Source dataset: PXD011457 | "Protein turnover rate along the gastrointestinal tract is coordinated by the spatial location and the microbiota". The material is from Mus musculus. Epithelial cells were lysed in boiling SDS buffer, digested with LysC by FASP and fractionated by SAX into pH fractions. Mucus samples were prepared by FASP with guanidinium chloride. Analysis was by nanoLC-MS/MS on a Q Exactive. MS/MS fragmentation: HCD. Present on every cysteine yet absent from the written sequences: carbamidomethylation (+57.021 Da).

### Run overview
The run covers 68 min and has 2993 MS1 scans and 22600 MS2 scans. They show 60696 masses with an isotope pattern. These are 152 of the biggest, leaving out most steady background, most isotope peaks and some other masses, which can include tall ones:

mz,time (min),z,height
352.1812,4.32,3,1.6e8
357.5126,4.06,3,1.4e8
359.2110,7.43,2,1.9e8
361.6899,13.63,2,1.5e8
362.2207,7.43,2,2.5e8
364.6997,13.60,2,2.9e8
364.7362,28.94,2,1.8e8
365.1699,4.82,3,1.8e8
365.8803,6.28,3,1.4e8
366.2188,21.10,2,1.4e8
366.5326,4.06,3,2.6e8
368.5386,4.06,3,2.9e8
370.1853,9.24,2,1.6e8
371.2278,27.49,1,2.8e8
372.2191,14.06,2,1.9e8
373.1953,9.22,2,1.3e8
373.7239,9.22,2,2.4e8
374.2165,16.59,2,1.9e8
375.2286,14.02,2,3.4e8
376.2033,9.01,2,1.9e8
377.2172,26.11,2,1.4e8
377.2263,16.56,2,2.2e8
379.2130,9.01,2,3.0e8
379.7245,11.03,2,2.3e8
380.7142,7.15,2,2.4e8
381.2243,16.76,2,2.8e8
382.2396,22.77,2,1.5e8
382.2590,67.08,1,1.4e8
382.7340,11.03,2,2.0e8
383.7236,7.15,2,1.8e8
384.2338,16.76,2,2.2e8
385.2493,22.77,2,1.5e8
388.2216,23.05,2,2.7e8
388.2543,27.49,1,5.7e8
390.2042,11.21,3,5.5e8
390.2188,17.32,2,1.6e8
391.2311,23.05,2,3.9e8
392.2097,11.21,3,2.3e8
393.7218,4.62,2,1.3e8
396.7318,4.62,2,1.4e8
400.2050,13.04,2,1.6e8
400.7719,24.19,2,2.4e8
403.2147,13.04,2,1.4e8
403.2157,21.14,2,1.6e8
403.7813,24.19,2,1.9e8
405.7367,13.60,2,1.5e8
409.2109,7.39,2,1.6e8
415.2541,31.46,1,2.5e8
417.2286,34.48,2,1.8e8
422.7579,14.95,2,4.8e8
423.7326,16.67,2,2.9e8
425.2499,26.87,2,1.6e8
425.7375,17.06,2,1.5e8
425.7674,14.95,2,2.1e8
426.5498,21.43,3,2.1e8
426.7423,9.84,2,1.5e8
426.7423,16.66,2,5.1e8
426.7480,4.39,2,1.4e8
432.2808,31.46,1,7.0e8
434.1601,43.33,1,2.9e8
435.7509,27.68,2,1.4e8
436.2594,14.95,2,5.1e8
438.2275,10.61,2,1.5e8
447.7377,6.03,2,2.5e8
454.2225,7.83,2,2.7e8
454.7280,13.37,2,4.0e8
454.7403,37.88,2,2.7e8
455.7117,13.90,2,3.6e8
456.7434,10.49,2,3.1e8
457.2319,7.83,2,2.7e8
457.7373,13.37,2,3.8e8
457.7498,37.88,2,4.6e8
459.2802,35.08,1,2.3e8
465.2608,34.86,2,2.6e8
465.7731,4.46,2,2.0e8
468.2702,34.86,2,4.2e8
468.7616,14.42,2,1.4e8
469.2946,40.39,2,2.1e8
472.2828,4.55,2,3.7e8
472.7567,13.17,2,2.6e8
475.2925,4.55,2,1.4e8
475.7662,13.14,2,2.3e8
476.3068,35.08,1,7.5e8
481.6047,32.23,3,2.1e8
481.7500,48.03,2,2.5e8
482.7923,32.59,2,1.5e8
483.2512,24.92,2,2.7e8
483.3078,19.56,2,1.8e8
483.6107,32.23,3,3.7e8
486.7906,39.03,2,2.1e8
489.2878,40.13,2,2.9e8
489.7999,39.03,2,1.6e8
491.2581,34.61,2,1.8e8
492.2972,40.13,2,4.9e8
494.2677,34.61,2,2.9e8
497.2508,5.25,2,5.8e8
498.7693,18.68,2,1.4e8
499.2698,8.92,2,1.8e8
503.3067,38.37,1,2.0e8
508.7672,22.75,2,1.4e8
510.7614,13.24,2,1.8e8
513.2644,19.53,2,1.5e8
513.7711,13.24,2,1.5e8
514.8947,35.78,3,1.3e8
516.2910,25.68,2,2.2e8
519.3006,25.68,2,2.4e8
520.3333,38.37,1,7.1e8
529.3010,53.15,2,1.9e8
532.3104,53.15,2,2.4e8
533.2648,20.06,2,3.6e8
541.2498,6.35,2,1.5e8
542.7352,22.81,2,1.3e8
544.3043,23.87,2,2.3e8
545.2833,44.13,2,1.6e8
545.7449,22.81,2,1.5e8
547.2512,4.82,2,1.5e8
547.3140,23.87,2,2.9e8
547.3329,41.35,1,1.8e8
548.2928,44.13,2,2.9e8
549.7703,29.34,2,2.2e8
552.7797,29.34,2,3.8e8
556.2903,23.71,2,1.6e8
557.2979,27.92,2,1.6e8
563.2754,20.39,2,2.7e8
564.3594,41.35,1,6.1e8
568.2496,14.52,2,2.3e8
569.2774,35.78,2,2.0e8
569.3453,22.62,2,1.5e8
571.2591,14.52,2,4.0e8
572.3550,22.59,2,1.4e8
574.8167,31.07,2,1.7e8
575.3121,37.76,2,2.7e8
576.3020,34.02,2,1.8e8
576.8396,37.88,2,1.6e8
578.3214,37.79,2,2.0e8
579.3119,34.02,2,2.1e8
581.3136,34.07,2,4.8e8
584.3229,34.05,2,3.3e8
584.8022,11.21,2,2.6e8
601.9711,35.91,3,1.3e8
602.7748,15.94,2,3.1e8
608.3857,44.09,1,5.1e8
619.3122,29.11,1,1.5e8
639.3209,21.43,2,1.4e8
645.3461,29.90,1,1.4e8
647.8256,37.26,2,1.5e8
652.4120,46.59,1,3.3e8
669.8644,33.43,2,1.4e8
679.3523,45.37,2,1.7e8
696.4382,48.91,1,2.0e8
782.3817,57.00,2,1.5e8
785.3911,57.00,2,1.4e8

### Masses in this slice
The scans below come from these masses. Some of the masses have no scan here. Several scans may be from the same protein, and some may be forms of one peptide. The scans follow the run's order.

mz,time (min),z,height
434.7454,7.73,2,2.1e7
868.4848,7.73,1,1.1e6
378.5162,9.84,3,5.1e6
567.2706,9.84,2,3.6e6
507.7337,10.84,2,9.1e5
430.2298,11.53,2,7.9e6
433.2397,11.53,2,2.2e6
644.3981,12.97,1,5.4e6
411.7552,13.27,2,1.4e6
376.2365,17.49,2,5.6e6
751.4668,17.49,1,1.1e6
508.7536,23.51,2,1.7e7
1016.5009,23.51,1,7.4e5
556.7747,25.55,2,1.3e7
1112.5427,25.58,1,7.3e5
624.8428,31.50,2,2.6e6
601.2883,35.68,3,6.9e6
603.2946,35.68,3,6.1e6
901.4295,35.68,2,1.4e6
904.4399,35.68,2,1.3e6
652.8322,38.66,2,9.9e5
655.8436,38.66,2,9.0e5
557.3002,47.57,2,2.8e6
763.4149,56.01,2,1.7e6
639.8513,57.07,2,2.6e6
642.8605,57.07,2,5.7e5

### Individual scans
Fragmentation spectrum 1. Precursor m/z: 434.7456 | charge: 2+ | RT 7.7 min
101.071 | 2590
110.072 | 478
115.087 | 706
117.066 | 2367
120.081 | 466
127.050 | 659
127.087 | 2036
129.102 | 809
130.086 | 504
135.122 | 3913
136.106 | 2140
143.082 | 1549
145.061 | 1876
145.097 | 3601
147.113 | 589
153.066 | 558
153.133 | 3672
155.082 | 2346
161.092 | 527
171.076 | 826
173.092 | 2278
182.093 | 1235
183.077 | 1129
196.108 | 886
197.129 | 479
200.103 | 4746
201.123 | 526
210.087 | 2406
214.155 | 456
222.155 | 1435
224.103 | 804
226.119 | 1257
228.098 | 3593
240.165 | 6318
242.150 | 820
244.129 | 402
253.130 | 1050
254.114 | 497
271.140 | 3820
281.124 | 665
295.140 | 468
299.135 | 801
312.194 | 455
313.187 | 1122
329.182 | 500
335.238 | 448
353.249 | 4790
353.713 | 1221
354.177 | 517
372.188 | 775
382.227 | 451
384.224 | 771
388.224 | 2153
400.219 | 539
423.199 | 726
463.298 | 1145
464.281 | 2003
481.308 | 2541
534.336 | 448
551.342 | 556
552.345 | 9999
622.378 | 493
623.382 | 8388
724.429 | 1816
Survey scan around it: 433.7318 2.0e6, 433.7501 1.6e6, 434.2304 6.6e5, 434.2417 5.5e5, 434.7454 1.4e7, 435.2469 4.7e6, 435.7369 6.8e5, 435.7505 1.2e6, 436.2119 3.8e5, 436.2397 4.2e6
Peptide candidates:
#1 GSTAAQLSK[+6.0201], 99%
Protein: Leukocyte elastase inhibitor A (Serpinb1a, Q9D154) (or a close relative)
Identified fragments: y5 (552.345) | y6 (623.382) | y2 (240.165) | y3 (353.249) | internal-AQ (200.103) | y1-H2O (135.122) | internal-AAQ (271.140) | y1 (153.133) | internal-TA-CO (145.097) | b3-H2O (228.098) | Q immonium (101.071) | y4 (481.308) | a2 (117.066) | internal-TA-H2O (155.082) | internal-TA (173.092) | y1-NH3 (136.106) | y4-NH3 (464.281) | b2 (145.061) | y7 (724.429) | internal-AA (143.082) | y2-H2O (222.155) | internal-TAA-H2O (226.119) | y7-H2O 2+ (353.713) | y4-H2O (463.298) | internal-AQL (313.187) | internal-QL (242.150) | b4-H2O (299.135) | internal-TAAQ (372.188) | internal-AAQL (384.224) | internal-AA-CO (115.087) | b2-H2O (127.050) | internal-AQLS (400.219) | internal-LS (201.123) | internal-QLS (329.182) | internal-QL-CO (214.155) | y6 2+ (312.194) | y3-H2O (335.238) | y5-H2O (534.336) | internal-TAA (244.129)

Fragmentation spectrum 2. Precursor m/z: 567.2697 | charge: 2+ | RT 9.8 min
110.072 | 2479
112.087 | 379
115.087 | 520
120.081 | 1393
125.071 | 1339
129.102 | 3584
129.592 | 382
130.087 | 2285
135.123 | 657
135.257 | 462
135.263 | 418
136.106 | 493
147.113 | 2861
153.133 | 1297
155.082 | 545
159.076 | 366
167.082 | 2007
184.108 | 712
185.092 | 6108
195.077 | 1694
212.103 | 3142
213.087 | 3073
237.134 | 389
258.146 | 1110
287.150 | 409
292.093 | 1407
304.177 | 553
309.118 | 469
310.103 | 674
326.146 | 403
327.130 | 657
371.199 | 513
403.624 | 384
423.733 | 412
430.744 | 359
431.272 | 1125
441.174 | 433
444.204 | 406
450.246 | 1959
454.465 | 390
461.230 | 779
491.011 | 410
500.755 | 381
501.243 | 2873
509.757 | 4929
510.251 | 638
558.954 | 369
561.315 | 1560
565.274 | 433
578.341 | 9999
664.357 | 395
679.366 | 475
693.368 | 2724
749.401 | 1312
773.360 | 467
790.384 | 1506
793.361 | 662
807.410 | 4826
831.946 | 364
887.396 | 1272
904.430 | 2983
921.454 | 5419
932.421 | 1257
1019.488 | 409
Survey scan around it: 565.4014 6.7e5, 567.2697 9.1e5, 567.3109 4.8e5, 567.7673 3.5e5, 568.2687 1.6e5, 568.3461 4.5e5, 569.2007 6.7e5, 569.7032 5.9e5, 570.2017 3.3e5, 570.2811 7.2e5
Peptide candidates:
#1 DPNNDFRQK, 99%
Protein: Thioredoxin domain-containing protein 17 (Txndc17, Q9CQM5)
Identified fragments: y4 (578.341) | a2 (185.092) | y7 (921.454) | y8 2+ (509.757) | y6 (807.410) | y1-H2O (129.102) | internal-PN (212.103) | b2 (213.087) | y7-NH3 (904.430) | y8-NH3 2+ (501.243) | y1 (147.113) | y5 (693.368) | y1-NH3 (130.087) | b2-H2O (195.077) | y4-NH3 (561.315) | y6-NH3 (790.384) | F immonium (120.081) | y3 (431.272) | y2-NH3 (258.146) | y7 2+ (461.230) | internal-PN-CO (184.108) | b3-NH3 (310.103) | b3 (327.130) | internal-FR (304.177) | b3-H2O (309.118) | b4 (441.174) | internal-PNN (326.146) | y8-H2O 2+ (500.755) | R-NH3 immonium (112.087)

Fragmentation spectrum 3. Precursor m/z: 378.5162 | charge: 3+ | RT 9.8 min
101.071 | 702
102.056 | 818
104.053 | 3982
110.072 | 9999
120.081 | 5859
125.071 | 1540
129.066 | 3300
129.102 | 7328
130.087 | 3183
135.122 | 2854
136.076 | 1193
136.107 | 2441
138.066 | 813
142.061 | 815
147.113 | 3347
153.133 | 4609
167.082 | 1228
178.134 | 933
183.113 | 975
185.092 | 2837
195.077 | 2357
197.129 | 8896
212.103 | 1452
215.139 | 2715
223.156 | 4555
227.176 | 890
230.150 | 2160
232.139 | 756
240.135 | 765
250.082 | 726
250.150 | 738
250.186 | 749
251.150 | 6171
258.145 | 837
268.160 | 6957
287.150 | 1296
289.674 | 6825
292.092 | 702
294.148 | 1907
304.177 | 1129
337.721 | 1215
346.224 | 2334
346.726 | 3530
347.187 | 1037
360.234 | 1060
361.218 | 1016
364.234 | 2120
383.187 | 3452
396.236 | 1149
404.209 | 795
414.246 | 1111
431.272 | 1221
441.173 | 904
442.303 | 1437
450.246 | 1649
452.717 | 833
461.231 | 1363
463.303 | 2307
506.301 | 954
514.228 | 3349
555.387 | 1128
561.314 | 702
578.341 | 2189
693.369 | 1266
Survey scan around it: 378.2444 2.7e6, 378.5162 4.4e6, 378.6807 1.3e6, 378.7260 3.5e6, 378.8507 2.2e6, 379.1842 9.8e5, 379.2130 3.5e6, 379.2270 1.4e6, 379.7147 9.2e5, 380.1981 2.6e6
Same neutral mass as scan 2, at another charge and at about the same time. Recurring here: scan 2's b4, y1, y3, y4, y5 and y7 2+.
Peptide candidates:
#1 DPNNDFRQK, 99%
Protein: Thioredoxin domain-containing protein 17 (Txndc17, Q9CQM5)
Identified fragments: y1-H2O (129.102) | y4 2+ (289.674) | F immonium (120.081) | y1 (147.113) | y1-NH3 (130.087) | a2 (185.092) | b2-H2O (195.077) | y4 (578.341) | y7 2+ (461.231) | y5 (693.369) | y3 (431.272) | y3-NH3 (414.246) | y5 2+ (347.187) | b4 (441.173) | y2-NH3 (258.145) | y7-NH3 2+ (452.717) | y6 2+ (404.209) | Q immonium (101.071) | y4-NH3 (561.314)

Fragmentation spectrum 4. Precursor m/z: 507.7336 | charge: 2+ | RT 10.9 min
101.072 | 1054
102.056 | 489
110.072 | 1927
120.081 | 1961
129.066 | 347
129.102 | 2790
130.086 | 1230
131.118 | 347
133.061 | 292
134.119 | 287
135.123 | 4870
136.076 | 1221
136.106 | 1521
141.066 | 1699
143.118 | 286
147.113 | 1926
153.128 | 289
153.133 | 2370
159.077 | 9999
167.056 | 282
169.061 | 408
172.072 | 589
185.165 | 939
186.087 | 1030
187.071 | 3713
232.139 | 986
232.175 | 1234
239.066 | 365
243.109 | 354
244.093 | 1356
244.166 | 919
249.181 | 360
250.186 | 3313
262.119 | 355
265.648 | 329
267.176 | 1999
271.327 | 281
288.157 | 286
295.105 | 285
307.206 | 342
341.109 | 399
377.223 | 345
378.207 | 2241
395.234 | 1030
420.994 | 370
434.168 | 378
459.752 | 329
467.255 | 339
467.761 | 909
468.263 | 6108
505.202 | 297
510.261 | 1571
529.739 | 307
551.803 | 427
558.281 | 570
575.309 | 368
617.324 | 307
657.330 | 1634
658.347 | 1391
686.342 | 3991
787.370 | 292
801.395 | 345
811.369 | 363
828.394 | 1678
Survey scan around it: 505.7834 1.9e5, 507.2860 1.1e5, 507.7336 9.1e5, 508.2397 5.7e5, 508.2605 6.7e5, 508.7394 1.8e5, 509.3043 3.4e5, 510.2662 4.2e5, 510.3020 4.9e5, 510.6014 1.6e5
Peptide candidates:
#1 DAGNFDQNK[+6.0201], 99%
Protein: Probable ATP-dependent RNA helicase DDX46 (Ddx46, Q569Z5)
Identified fragments: a2 (159.077) | y1-H2O (135.123) | b2 (187.071) | y1 (153.133) | y3-NH3 (378.207) | y2 (267.176) | F immonium (120.081) | y7 (828.394) | y5 (657.330) | y4 (510.261) | y1-NH3 (136.106) | b3 (244.093) | Q immonium (101.072) | y3 (395.234) | internal-GN (172.072) | b2-H2O (169.061) | b4-NH3 (341.109) | internal-GNFD (434.168) | y7-NH3 (811.369) | internal-NF (262.119) | internal-QN (243.109) | internal-AG (129.066) | y3-H2O (377.223) | b5 (505.202)

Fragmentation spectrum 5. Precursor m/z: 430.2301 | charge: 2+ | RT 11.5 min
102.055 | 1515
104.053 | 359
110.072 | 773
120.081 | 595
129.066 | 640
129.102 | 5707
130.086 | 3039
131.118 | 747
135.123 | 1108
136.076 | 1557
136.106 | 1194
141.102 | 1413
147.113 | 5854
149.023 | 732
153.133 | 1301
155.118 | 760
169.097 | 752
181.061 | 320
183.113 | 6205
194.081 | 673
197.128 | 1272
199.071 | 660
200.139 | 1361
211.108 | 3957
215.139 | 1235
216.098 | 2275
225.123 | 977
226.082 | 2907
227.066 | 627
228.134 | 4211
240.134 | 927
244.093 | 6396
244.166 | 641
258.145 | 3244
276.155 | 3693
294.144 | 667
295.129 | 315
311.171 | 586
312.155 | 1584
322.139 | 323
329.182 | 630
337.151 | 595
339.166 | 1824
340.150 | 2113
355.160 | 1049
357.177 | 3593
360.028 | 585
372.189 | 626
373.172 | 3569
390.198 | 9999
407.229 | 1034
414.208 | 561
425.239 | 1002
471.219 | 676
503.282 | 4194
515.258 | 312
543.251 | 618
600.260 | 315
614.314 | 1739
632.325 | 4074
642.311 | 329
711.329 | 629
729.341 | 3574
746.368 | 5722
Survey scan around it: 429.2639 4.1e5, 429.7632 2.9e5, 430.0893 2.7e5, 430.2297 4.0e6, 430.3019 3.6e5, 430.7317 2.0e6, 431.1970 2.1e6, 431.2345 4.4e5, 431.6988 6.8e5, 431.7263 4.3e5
Peptide candidates:
#1 LNEINEK, 99%
Protein: Carbamoyl-phosphate synthase [ammonia], mitochondrial (Cps1, Q8C196)
Identified fragments: y3 (390.198) | internal-NE (244.093) | y1 (147.113) | y6 (746.368) | y1-H2O (129.102) | b2 (228.134) | y4 (503.282) | y5 (632.325) | b2-NH3 (211.108) | y2 (276.155) | b3 (357.177) | y6-NH3 (729.341) | y3-NH3 (373.172) | y2-H2O (258.145) | y1-NH3 (130.086) | internal-NE-H2O (226.082) | internal-NE-CO (216.098) | b3-NH3 (340.150) | b3-H2O (339.166) | y5-H2O (614.314) | E immonium (102.055) | a2 (200.139) | internal-NEIN (471.219) | a3 (329.182) | y3-H2O (372.189)

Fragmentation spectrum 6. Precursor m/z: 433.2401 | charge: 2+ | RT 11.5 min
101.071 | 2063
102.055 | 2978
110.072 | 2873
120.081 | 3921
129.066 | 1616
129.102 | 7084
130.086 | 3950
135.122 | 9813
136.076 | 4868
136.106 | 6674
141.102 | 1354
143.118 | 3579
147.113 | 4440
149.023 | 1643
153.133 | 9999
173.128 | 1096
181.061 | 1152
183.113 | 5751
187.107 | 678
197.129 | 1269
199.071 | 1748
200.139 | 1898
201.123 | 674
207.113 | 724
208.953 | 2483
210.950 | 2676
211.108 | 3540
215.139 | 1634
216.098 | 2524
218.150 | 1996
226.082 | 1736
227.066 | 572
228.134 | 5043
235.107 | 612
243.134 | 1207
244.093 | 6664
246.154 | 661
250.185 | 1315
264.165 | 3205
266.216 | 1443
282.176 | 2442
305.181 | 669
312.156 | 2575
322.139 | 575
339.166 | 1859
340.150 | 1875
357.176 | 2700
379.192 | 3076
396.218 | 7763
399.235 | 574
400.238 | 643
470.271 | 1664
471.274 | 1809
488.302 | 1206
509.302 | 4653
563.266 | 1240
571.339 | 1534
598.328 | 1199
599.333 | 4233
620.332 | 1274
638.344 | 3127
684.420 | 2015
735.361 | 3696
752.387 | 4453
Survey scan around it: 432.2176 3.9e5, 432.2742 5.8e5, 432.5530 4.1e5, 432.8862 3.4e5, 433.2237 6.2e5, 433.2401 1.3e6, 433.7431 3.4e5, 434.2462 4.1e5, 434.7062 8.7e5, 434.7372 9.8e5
Against scan 5, the neutral mass is about 6.02 Da heavier. Recurring here: scan 5's b2 and b3. Shifted by that mass: that scan's y1 to 153.133, y2 to 282.176, y3 to 396.218, y4 to 509.302, y5 to 638.344.
Peptide candidates:
#1 LNEINEK[+6.0201], 99%
Protein: Carbamoyl-phosphate synthase [ammonia], mitochondrial (Cps1, Q8C196)
Identified fragments: y1 (153.133) | y1-H2O (135.122) | y3 (396.218) | y1-NH3 (136.106) | b2 (228.134) | y4 (509.302) | y6 (752.387) | y6-NH3 (735.361) | b2-NH3 (211.108) | y2-H2O (264.165) | y5 (638.344) | y3-NH3 (379.192) | E immonium (102.055) | b3 (357.176) | y2 (282.176) | a2 (200.139) | b3-NH3 (340.150) | b3-H2O (339.166) | y5-H2O (620.332)

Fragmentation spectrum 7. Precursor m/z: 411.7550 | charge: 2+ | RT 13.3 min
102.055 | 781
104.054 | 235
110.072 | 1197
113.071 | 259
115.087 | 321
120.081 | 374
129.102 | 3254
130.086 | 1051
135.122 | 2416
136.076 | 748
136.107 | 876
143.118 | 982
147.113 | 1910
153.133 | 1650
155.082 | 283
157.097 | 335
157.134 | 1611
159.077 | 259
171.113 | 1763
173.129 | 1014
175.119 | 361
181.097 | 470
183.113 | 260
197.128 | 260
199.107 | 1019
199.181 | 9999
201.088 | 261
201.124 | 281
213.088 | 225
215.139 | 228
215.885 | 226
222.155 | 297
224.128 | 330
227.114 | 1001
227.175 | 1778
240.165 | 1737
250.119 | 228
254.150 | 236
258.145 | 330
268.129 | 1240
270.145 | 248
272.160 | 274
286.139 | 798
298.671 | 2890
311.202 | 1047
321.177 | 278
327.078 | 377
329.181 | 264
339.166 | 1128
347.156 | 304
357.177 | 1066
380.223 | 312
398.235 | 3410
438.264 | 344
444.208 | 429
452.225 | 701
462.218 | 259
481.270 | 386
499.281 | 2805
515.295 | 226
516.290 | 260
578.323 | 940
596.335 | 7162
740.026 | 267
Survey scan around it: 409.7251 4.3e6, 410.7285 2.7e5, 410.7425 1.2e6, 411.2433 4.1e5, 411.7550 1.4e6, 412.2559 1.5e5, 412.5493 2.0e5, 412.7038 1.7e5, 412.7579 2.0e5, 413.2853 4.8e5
Peptide candidates:
#1 IIPTSASK[+6.0201], 99%
Protein: Vesicle-associated membrane protein-associated protein B (Vapb, Q9QY76)
Identified fragments: a2 (199.181) | y6 (596.335) | y4 (398.235) | y6 2+ (298.671) | y5 (499.281) | y1-H2O (135.122) | b2 (227.175) | internal-PT-CO (171.113) | y2 (240.165) | y1 (153.133) | internal-PTS-H2O (268.129) | internal-PTSA (357.177) | y3 (311.202) | internal-PT (199.107) | y6-H2O (578.323) | y1-NH3 (136.107) | internal-PTS (286.139) | internal-PT-H2O (181.097) | internal-PTSAS (444.208) | y5-H2O (481.270) | y4-H2O (380.223) | internal-TSAS (347.156) | y2-H2O (222.155) | internal-SA (159.077)

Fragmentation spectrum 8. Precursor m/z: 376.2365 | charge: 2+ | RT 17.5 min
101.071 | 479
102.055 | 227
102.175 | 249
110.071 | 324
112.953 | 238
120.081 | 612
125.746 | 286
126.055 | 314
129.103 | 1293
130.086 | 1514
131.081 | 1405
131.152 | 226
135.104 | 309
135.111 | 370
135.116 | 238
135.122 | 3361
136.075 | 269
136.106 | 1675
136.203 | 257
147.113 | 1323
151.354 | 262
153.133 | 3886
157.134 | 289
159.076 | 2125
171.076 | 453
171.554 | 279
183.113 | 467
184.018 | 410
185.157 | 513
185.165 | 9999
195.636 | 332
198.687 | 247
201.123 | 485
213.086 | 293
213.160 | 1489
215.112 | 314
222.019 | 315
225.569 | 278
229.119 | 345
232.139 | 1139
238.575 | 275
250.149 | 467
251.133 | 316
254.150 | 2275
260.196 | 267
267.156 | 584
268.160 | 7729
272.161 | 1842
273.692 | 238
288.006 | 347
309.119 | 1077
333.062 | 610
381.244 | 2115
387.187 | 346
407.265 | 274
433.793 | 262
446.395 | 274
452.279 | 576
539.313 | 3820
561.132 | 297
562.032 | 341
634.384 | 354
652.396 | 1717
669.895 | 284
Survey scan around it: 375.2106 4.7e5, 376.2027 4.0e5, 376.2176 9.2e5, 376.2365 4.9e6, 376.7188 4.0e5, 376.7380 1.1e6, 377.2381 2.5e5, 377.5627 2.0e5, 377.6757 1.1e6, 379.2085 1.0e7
Peptide candidates:
#1 VLSAIDK[+6.0201], 99%
Protein: Ankyrin repeat and SAM domain-containing protein 4B (Anks4b, Q8K3X6)
Identified fragments: a2 (185.165) | y2 (268.160) | y1 (153.133) | y5 (539.313) | y1-H2O (135.122) | internal-LSA-H2O (254.150) | internal-SA (159.076) | y3 (381.244) | internal-LSA (272.161) | y6 (652.396) | y1-NH3 (136.106) | b2 (213.160) | internal-SA-CO (131.081) | y4 (452.279) | internal-LS (201.123) | internal-LS-H2O (183.113) | y2-H2O (250.149) | y6-H2O (634.384) | internal-SAID (387.187) | internal-ID (229.119) | y2-NH3 (251.133)

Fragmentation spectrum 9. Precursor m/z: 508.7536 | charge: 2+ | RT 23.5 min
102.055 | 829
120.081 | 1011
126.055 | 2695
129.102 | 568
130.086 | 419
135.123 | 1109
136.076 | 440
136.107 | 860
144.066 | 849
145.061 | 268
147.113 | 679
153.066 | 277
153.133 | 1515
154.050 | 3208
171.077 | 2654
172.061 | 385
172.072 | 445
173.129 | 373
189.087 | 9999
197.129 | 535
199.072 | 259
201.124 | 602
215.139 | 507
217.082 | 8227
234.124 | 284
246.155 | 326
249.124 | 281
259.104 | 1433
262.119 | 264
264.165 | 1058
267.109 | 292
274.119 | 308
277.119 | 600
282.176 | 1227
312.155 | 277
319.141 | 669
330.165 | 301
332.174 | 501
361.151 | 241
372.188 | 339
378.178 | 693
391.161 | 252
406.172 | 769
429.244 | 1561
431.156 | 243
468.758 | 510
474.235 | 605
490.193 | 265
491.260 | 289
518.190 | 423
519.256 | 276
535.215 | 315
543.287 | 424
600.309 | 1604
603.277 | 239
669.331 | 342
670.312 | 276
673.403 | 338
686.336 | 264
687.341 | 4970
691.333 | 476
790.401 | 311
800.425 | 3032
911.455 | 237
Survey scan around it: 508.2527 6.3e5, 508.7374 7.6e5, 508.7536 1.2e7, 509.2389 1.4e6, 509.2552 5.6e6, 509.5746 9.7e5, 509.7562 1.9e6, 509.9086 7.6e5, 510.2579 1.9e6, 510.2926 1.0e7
Peptide candidates:
#1 SELSGNFEK[+6.0201], 99%
Protein: Annexin A11 (Anxa11, P97384)
Identified fragments: a2 (189.087) | b2 (217.082) | y6 (687.341) | y7 (800.425) | y5 (600.309) | y3 (429.244) | y1 (153.133) | internal-SGN (259.104) | y2 (282.176) | y1-H2O (135.123) | y2-H2O (264.165) | F immonium (120.081) | y1-NH3 (136.107) | E immonium (102.055) | internal-SGNF (406.172) | internal-GNF (319.141) | internal-LS (201.124) | internal-FE (277.119) | internal-GN (172.072) | y4 (543.287) | internal-LS-CO (173.129) | y6-H2O (669.331) | internal-LSGN (372.188) | b3 (330.165) | internal-NF-CO (234.124) | internal-FE-CO (249.124) | b3-H2O (312.155) | y6-NH3 (670.312) | internal-SG (145.061) | internal-NF (262.119) | b2-H2O (199.072) | internal-NFE (391.161) | y8-H2O (911.455)

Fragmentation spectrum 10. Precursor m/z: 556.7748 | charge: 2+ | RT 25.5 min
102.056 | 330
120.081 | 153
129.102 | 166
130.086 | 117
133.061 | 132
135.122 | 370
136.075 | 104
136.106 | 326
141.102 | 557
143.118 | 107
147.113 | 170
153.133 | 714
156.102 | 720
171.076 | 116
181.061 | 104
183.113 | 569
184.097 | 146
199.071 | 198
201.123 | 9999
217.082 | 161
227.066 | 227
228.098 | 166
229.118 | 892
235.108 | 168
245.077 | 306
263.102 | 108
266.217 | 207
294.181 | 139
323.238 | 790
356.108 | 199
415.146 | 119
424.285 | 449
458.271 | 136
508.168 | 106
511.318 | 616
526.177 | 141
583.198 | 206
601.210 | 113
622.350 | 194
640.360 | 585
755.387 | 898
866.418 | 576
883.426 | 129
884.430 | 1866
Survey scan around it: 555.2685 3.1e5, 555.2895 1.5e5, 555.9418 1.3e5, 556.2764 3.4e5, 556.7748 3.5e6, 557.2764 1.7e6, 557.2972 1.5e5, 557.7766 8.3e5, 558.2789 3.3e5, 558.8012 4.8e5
Peptide candidates:
#1 DIEDESTGLK[+6.0201], 99%
Protein: Leukocyte elastase inhibitor A (Serpinb1a, Q9D154) (or a close relative)
Identified fragments: a2 (201.123) | y8 (884.430) | y7 (755.387) | b2 (229.118) | y3 (323.238) | y1 (153.133) | y5 (511.318) | y6 (640.360) | y8-H2O (866.418) | y4 (424.285) | y1-H2O (135.122) | E immonium (102.056) | y1-NH3 (136.106) | internal-ED (245.077) | internal-ED-H2O (227.066) | y2 (266.217) | internal-ES-H2O (199.071) | y6-H2O (622.350) | internal-ES (217.082)

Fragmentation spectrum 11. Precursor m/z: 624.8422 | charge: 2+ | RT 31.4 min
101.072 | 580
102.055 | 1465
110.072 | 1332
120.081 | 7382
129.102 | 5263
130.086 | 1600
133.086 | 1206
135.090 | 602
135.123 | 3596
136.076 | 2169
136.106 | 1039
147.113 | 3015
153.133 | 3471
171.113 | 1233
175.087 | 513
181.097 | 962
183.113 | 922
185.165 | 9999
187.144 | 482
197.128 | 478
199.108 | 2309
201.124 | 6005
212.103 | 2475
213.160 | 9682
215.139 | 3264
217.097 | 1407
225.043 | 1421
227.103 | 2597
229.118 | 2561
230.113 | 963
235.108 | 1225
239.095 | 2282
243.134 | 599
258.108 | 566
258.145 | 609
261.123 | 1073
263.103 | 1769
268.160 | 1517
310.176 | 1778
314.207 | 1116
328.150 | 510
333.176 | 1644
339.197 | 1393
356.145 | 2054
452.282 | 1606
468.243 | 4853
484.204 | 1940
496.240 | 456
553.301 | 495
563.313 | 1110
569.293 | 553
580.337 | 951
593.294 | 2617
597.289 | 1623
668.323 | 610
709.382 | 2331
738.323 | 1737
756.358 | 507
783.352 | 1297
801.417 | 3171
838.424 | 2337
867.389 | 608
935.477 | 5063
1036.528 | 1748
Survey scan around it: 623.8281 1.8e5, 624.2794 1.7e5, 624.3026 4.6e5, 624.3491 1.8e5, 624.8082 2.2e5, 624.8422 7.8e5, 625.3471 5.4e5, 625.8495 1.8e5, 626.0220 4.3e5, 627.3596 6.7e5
Peptide candidates:
#1 VLTPEEQLADK[+6.0201], 99%
Protein: Eukaryotic translation initiation factor 3 subunit J-A (Eif3j1, Q3UGC7) (or a close relative)
Identified fragments: a2 (185.165) | b2 (213.160) | y8 (935.477) | y8 2+ (468.243) | y1-H2O (135.123) | y1 (153.133) | y7 (838.424) | y6 (709.382) | internal-PEE (356.145) | internal-PEEQ (484.204) | y9 (1036.528) | internal-PEEQL (597.289) | y4 (452.282) | y2 (268.160) | E immonium (102.055) | y3 (339.197) | b3 (314.207) | y5-NH3 (563.313) | y1-NH3 (136.106) | y5 (580.337) | internal-PEEQLA (668.323) | Q immonium (101.072) | internal-TPE (328.150)

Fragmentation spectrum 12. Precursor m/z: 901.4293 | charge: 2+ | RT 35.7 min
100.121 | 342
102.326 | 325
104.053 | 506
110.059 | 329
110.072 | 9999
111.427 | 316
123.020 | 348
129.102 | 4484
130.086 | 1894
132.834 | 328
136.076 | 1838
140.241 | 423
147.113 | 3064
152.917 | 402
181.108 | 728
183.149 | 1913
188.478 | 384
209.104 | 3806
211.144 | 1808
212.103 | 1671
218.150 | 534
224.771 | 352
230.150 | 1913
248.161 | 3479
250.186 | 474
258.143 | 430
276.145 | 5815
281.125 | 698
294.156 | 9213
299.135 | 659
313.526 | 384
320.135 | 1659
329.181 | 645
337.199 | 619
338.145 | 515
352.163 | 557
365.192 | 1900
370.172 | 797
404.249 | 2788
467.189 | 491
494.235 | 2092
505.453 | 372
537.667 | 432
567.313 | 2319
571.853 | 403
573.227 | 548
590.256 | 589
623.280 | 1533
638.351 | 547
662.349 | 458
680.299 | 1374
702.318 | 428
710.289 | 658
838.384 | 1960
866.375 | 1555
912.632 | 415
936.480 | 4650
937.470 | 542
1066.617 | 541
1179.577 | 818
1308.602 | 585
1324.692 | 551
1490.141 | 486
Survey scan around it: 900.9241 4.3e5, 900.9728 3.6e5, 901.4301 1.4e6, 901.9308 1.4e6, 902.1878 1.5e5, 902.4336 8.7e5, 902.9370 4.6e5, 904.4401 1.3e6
Peptide candidates:
#1 GVHAEEGWPNSAYGVTK, 99%
Protein: Carbonyl reductase [NADPH] 1 (Cbr1, P48758)
Identified fragments: H immonium (110.072) | b3 (294.156) | b3-H2O (276.145) | y9 (936.480) | a2 (129.102) | internal-HA (209.104) | y2 (248.161) | y1 (147.113) | y4 (404.249) | y5 (567.313) | b5 (494.235) | a8 (838.384) | y2-H2O (230.150) | b4 (365.192) | y1-NH3 (130.086) | Y immonium (136.076) | internal-PN (212.103) | internal-HAE-H2O (320.135) | b8 (866.375) | b6 (623.280) | b7 (680.299) | y11 (1179.577) | internal-PNSA (370.172) | internal-HA-CO (181.108) | internal-PNS-H2O (281.125) | internal-PNS (299.135) | a4 (337.199) | internal-PNSAYG (590.256) | y6 (638.351) | internal-HAE (338.145) | internal-HAEE (467.189) | internal-GVT (258.143)

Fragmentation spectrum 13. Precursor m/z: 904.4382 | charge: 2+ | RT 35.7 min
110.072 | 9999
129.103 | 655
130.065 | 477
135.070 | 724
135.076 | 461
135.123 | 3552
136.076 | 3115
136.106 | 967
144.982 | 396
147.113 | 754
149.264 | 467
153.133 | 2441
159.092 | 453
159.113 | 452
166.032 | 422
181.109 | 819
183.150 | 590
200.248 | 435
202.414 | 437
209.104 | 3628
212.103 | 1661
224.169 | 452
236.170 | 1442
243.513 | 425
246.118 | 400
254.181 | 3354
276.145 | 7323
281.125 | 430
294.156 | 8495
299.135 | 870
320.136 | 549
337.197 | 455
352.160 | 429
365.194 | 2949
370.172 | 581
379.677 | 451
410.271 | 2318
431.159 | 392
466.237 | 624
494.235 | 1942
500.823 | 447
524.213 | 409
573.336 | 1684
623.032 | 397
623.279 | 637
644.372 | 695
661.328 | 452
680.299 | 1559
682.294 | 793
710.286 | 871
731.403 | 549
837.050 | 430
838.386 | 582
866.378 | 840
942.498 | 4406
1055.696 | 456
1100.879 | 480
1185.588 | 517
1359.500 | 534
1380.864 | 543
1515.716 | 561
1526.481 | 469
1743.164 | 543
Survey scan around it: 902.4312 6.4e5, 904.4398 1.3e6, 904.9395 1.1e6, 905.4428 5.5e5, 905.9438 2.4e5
Compared with scan 12, this peptide measures about 6.02 Da heavier. Recurring here: scan 12's b3, b4, b5, b6, b7 and b8. Moved by the same mass: that scan's y1 to 153.133, y2 to 254.181, y4 to 410.271, y5 to 573.336, y6 to 644.372.
Peptide candidates:
#1 GVHAEEGWPNSAYGVTK[+6.0201], 99%
Protein: Carbonyl reductase [NADPH] 1 (Cbr1, P48758)
Identified fragments: H immonium (110.072) | b3 (294.156) | b3-H2O (276.145) | y9 (942.498) | internal-HA (209.104) | y1-H2O (135.123) | y2 (254.181) | Y immonium (136.076) | b4 (365.194) | y1 (153.133) | y4 (410.271) | b5 (494.235) | y5 (573.336) | internal-PN (212.103) | b7 (680.299) | y2-H2O (236.170) | y1-NH3 (136.106) | internal-PNS (299.135) | b8 (866.378) | internal-HA-CO (181.109) | y6 (644.372) | a2 (129.103) | b6 (623.279) | a5 (466.237) | a8 (838.386) | internal-PNSA (370.172) | y7 (731.403) | y11 (1185.588) | a4 (337.197) | W immonium (159.092) | internal-PNS-H2O (281.125)

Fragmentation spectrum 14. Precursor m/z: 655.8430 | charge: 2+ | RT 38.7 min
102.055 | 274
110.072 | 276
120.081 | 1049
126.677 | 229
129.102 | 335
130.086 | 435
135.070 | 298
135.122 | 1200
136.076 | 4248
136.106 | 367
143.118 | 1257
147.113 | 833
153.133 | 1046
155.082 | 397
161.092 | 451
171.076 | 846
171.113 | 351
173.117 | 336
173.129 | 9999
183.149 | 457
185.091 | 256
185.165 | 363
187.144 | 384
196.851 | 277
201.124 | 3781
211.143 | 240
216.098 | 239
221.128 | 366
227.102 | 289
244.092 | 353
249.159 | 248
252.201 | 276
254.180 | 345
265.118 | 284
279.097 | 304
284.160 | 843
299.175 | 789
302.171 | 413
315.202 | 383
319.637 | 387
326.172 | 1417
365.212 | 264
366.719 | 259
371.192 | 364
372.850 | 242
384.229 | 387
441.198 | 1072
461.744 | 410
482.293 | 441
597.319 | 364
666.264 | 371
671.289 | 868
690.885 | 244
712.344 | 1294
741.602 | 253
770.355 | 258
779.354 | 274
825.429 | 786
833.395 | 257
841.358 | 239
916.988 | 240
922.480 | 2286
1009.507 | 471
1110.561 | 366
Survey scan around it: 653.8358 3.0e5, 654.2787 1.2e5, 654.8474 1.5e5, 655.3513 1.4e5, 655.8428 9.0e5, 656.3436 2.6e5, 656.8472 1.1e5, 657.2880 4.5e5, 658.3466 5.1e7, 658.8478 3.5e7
Peptide candidates:
#1 SLTSPLDDTEVK[+6.0201], 99%
Protein: Vesicle-associated membrane protein-associated protein B (Vapb, Q9QY76)
Identified fragments: a2 (173.129) | b2 (201.124) | y8 (922.480) | internal-PLD (326.172) | y6 (712.344) | y1-H2O (135.122) | internal-PLDD (441.198) | y1 (153.133) | internal-PLDDTE (671.289) | b3-H2O (284.160) | y7 (825.429) | y9 (1009.507) | internal-PL-CO (183.149) | y4 (482.293) | b3 (302.171) | y8 2+ (461.744) | y1-NH3 (136.106) | y10 (1110.561) | b4-H2O (371.192) | y5 (597.319) | y2 (252.201) | E immonium (102.055) | internal-SP (185.091) | internal-PL (211.143)

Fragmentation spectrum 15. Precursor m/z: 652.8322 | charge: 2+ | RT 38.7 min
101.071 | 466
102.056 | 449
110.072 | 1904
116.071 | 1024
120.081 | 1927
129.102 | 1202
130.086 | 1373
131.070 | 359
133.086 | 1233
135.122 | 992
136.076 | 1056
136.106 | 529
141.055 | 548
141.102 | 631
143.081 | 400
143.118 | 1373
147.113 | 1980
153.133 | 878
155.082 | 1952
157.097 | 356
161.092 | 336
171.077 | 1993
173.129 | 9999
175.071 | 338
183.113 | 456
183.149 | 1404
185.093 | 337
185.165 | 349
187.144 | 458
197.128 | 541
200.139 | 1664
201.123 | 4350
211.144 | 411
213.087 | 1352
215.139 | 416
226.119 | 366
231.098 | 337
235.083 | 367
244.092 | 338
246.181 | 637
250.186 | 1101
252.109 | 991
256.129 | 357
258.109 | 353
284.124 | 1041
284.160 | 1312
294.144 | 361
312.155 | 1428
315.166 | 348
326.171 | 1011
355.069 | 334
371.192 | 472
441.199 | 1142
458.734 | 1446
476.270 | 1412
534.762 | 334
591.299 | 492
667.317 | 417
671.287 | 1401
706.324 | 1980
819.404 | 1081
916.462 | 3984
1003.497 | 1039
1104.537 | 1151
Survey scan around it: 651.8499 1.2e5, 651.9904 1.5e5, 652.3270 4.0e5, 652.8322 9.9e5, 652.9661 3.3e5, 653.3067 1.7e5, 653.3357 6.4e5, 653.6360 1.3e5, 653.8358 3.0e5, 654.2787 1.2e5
Against scan 14, the neutral mass is about 6.02 Da lighter. Recurring here: that scan's b2. Moved by the same mass: that scan's y1 to 147.113, y2 to 246.181, y4 to 476.270, y5 to 591.299, y6 to 706.324.
Peptide candidates:
#1 SLTSPLDDTEVK, 99%
Protein: Vesicle-associated membrane protein-associated protein B (Vapb, Q9QY76)
Identified fragments: a2 (173.129) | b2 (201.123) | y8 (916.462) | y1 (147.113) | y6 (706.324) | y8 2+ (458.734) | y4 (476.270) | internal-PL-CO (183.149) | internal-PLDDTE (671.287) | y1-NH3 (130.086) | internal-TE-H2O (213.087) | b3-H2O (284.160) | y1-H2O (129.102) | y10 (1104.537) | internal-PLDD (441.199) | y7 (819.404) | y9 (1003.497) | internal-PLD (326.171) | y2 (246.181) | internal-LT-H2O (197.128) | y5 (591.299) | b4-H2O (371.192) | internal-LT-CO (187.144) | b2-H2O (183.113) | E immonium (102.056) | internal-LT (215.139) | internal-PL (211.144) | internal-SP-CO (157.097) | internal-TE (231.098) | internal-SP (185.093)

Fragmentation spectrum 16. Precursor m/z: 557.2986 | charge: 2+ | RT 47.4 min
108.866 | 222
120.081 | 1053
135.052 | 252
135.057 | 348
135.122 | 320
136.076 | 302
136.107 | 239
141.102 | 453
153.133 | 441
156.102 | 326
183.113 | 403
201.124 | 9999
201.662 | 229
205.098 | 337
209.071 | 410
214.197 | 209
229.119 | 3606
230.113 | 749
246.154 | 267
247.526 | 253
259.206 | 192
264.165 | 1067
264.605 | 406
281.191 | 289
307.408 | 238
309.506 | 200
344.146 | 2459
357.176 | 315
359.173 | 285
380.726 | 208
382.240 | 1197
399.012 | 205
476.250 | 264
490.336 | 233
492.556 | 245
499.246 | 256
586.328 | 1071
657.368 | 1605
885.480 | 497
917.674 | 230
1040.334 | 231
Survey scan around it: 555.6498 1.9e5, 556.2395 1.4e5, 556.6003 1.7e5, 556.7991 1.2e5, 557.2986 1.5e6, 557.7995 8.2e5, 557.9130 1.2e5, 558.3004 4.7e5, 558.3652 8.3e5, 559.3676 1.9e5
Peptide candidates:
#1 DLDIAGFTQK[+6.0201], 99%
Protein: Unconventional myosin-XVIIIa (Myo18a, Q9JMH9)
Identified fragments: a2 (201.124) | b2 (229.119) | b3 (344.146) | y6 (657.368) | y3 (382.240) | y5 (586.328) | y2-NH3 (264.165) | F immonium (120.081) | internal-TQ (230.113) | y8 (885.480) | y1 (153.133) | internal-GF (205.098) | y1-H2O (135.122) | internal-DIAG (357.176) | y2 (281.191) | y1-NH3 (136.107)

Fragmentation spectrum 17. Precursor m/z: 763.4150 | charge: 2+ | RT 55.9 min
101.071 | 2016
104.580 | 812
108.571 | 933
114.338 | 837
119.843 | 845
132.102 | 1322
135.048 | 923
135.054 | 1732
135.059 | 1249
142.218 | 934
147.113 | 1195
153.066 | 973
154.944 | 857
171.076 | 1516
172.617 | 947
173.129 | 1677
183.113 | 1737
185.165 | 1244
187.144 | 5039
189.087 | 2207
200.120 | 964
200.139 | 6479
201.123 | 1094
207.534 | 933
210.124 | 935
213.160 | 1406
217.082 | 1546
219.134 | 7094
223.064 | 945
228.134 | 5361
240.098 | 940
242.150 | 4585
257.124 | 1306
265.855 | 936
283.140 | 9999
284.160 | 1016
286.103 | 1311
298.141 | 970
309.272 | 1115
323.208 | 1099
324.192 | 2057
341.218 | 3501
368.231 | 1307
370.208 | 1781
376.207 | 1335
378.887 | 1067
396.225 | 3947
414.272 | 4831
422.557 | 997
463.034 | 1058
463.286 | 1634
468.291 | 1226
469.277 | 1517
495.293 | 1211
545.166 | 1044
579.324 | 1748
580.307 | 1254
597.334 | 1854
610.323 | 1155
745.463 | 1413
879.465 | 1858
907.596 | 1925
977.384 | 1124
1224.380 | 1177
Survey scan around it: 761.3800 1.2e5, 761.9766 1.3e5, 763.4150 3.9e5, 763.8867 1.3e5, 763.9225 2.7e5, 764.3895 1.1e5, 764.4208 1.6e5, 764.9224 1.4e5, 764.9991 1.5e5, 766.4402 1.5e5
Peptide candidates:
#1 QVLQQPGQLVDTSL, 99%
Protein: Ankyrin repeat and SAM domain-containing protein 4B (Anks4b, Q8K3X6)
Identified fragments: internal-QPG (283.140) | y2 (219.134) | a2 (200.139) | b2 (228.134) | internal-PGQL (396.225) | b3 (341.218) | b3-NH3 (324.192) | a1 (101.071) | b8 (879.465) | b5 (597.334) | internal-LQQ (370.208) | b5-H2O (579.324) | b4 (469.277) | y1 (132.102) | b5-NH3 (580.307) | internal-PGQLV (495.293) | internal-PGQLVD (610.323) | b3-H2O (323.208) | y2-H2O (201.123) | b2-H2O (210.124)

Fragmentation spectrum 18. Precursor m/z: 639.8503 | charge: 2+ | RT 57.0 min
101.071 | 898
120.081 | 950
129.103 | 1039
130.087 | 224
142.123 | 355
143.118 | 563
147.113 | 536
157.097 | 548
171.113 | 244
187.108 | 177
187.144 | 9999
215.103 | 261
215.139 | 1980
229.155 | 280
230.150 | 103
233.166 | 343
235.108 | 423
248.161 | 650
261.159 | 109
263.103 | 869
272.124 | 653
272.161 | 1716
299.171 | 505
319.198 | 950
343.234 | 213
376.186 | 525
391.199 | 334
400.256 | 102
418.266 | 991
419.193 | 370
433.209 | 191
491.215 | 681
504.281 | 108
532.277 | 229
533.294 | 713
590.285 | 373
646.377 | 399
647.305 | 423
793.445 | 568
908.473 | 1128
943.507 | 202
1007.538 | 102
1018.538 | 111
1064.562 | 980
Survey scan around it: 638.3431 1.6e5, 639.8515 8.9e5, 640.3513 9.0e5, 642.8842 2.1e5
Peptide candidates:
#1 TLGVDFIDVATK, 99%
Protein: Carbamoyl-phosphate synthase [ammonia], mitochondrial (Cps1, Q8C196)
Identified fragments: a2 (187.144) | b2 (215.139) | b3 (272.161) | y8 (908.473) | y1-H2O (129.103) | y4 (418.266) | y10 (1064.562) | F immonium (120.081) | y3 (319.198) | internal-DF (263.103) | y5 (533.294) | internal-DFID (491.215) | internal-GVD (272.124) | y2 (248.161) | y7 (793.445) | internal-LG-CO (143.118) | internal-GV (157.097) | y1 (147.113) | internal-DFI (376.186) | internal-DF-CO (235.108) | y6 (646.377) | internal-GVDF (419.193) | internal-FI-CO (233.166) | internal-VD (215.103) | internal-LG (171.113) | y1-NH3 (130.087) | internal-VD-CO (187.108) | internal-FI (261.159) | y2-H2O (230.150) | y9 (1007.538) | y4-H2O (400.256)

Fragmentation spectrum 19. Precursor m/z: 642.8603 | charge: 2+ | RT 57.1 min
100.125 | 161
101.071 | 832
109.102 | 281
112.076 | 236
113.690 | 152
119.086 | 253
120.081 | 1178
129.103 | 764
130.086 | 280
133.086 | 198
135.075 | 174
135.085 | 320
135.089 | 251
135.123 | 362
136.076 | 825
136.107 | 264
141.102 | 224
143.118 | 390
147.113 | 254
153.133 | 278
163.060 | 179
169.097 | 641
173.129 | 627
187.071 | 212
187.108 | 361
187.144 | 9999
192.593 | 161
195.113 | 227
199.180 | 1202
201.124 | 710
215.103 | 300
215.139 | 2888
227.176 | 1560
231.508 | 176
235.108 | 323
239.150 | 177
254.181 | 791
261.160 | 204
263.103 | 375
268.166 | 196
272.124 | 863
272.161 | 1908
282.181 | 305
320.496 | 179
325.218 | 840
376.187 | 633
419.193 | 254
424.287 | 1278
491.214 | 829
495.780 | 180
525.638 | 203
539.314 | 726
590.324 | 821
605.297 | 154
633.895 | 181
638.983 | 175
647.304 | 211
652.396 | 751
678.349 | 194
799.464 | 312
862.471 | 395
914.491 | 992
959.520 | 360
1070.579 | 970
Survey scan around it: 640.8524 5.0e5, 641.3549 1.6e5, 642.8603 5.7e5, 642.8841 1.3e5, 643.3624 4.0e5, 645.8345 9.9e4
Against scan 18, this peptide measures about 6.02 Da heavier. Recurring here: that scan's b2 and b3. Moved by the same mass: that scan's y1 to 153.133, y2 to 254.181, y3 to 325.218, y4 to 424.287, y5 to 539.314.
Peptide candidates:
#1 TLGVDFIDVATK[+6.0201], 99%
Protein: Carbamoyl-phosphate synthase [ammonia], mitochondrial (Cps1, Q8C196)
Identified fragments: a2 (187.144) | b2 (215.139) | b3 (272.161) | y4 (424.287) | F immonium (120.081) | y8 (914.491) | y10 (1070.579) | internal-GVD (272.124) | y3 (325.218) | internal-DFID (491.214) | y2 (254.181) | y6 (652.396) | y5 (539.314) | internal-DFI (376.187) | internal-DF (263.103) | y1-H2O (135.123) | internal-VD-CO (187.108) | internal-DF-CO (235.108) | y7 (799.464) | internal-VD (215.103) | y1 (153.133) | y1-NH3 (136.107) | internal-GVDF (419.193) | internal-FI (261.160)

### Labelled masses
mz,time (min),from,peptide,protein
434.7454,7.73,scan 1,GSTAAQLSK[+6.0201],Serpinb1a (or a close relative)
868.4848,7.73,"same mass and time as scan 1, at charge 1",GSTAAQLSK[+6.0201],Serpinb1a (or a close relative)
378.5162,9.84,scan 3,DPNNDFRQK,Txndc17
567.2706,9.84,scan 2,DPNNDFRQK,Txndc17
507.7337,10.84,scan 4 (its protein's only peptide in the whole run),DAGNFDQNK[+6.0201],Ddx46 (rests on one peptide)
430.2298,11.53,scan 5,LNEINEK,Cps1
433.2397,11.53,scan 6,LNEINEK[+6.0201],Cps1
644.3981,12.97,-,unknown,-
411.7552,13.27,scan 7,IIPTSASK[+6.0201],Vapb
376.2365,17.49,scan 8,VLSAIDK[+6.0201],Anks4b
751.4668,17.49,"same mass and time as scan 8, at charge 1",VLSAIDK[+6.0201],Anks4b
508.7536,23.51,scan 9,SELSGNFEK[+6.0201],Anxa11
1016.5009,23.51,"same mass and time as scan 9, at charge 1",SELSGNFEK[+6.0201],Anxa11
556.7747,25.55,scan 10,DIEDESTGLK[+6.0201],Serpinb1a (or a close relative)
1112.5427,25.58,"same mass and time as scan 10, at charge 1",DIEDESTGLK[+6.0201],Serpinb1a (or a close relative)
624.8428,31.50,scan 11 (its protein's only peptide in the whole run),VLTPEEQLADK[+6.0201],Eif3j1 (or a close relative) (rests on one peptide)
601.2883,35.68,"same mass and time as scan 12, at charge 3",GVHAEEGWPNSAYGVTK,Cbr1
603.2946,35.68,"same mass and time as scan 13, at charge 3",GVHAEEGWPNSAYGVTK[+6.0201],Cbr1
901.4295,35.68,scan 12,GVHAEEGWPNSAYGVTK,Cbr1
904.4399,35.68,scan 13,GVHAEEGWPNSAYGVTK[+6.0201],Cbr1
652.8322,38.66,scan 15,SLTSPLDDTEVK,Vapb
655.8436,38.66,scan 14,SLTSPLDDTEVK[+6.0201],Vapb
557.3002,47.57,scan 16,DLDIAGFTQK[+6.0201],Myo18a
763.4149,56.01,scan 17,QVLQQPGQLVDTSL,Anks4b
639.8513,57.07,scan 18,TLGVDFIDVATK,Cps1
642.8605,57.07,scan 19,TLGVDFIDVATK[+6.0201],Cps1

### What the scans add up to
- Scans 1 and 10: 2 peptides of Leukocyte elastase inhibitor A (Serpinb1a, Q9D154). These scans cover residues 48-56 and 235-244 of its 379 residues. Each could also come from a close relative.
- Scans 5, 6, 18 and 19: 2 peptides of Carbamoyl-phosphate synthase [ammonia], mitochondrial (Cps1, Q8C196). These scans cover residues 554-560 and 1270-1281 of its 1500 residues.
- Scans 7, 14 and 15: 2 peptides of Vesicle-associated membrane protein-associated protein B (Vapb, Q9QY76). These scans cover residues 140-147 and 156-167 of its 243 residues.
- Scans 8 and 17: 2 peptides of Ankyrin repeat and SAM domain-containing protein 4B (Anks4b, Q8K3X6). These scans cover residues 401-407 and 410-423 of its 423 residues.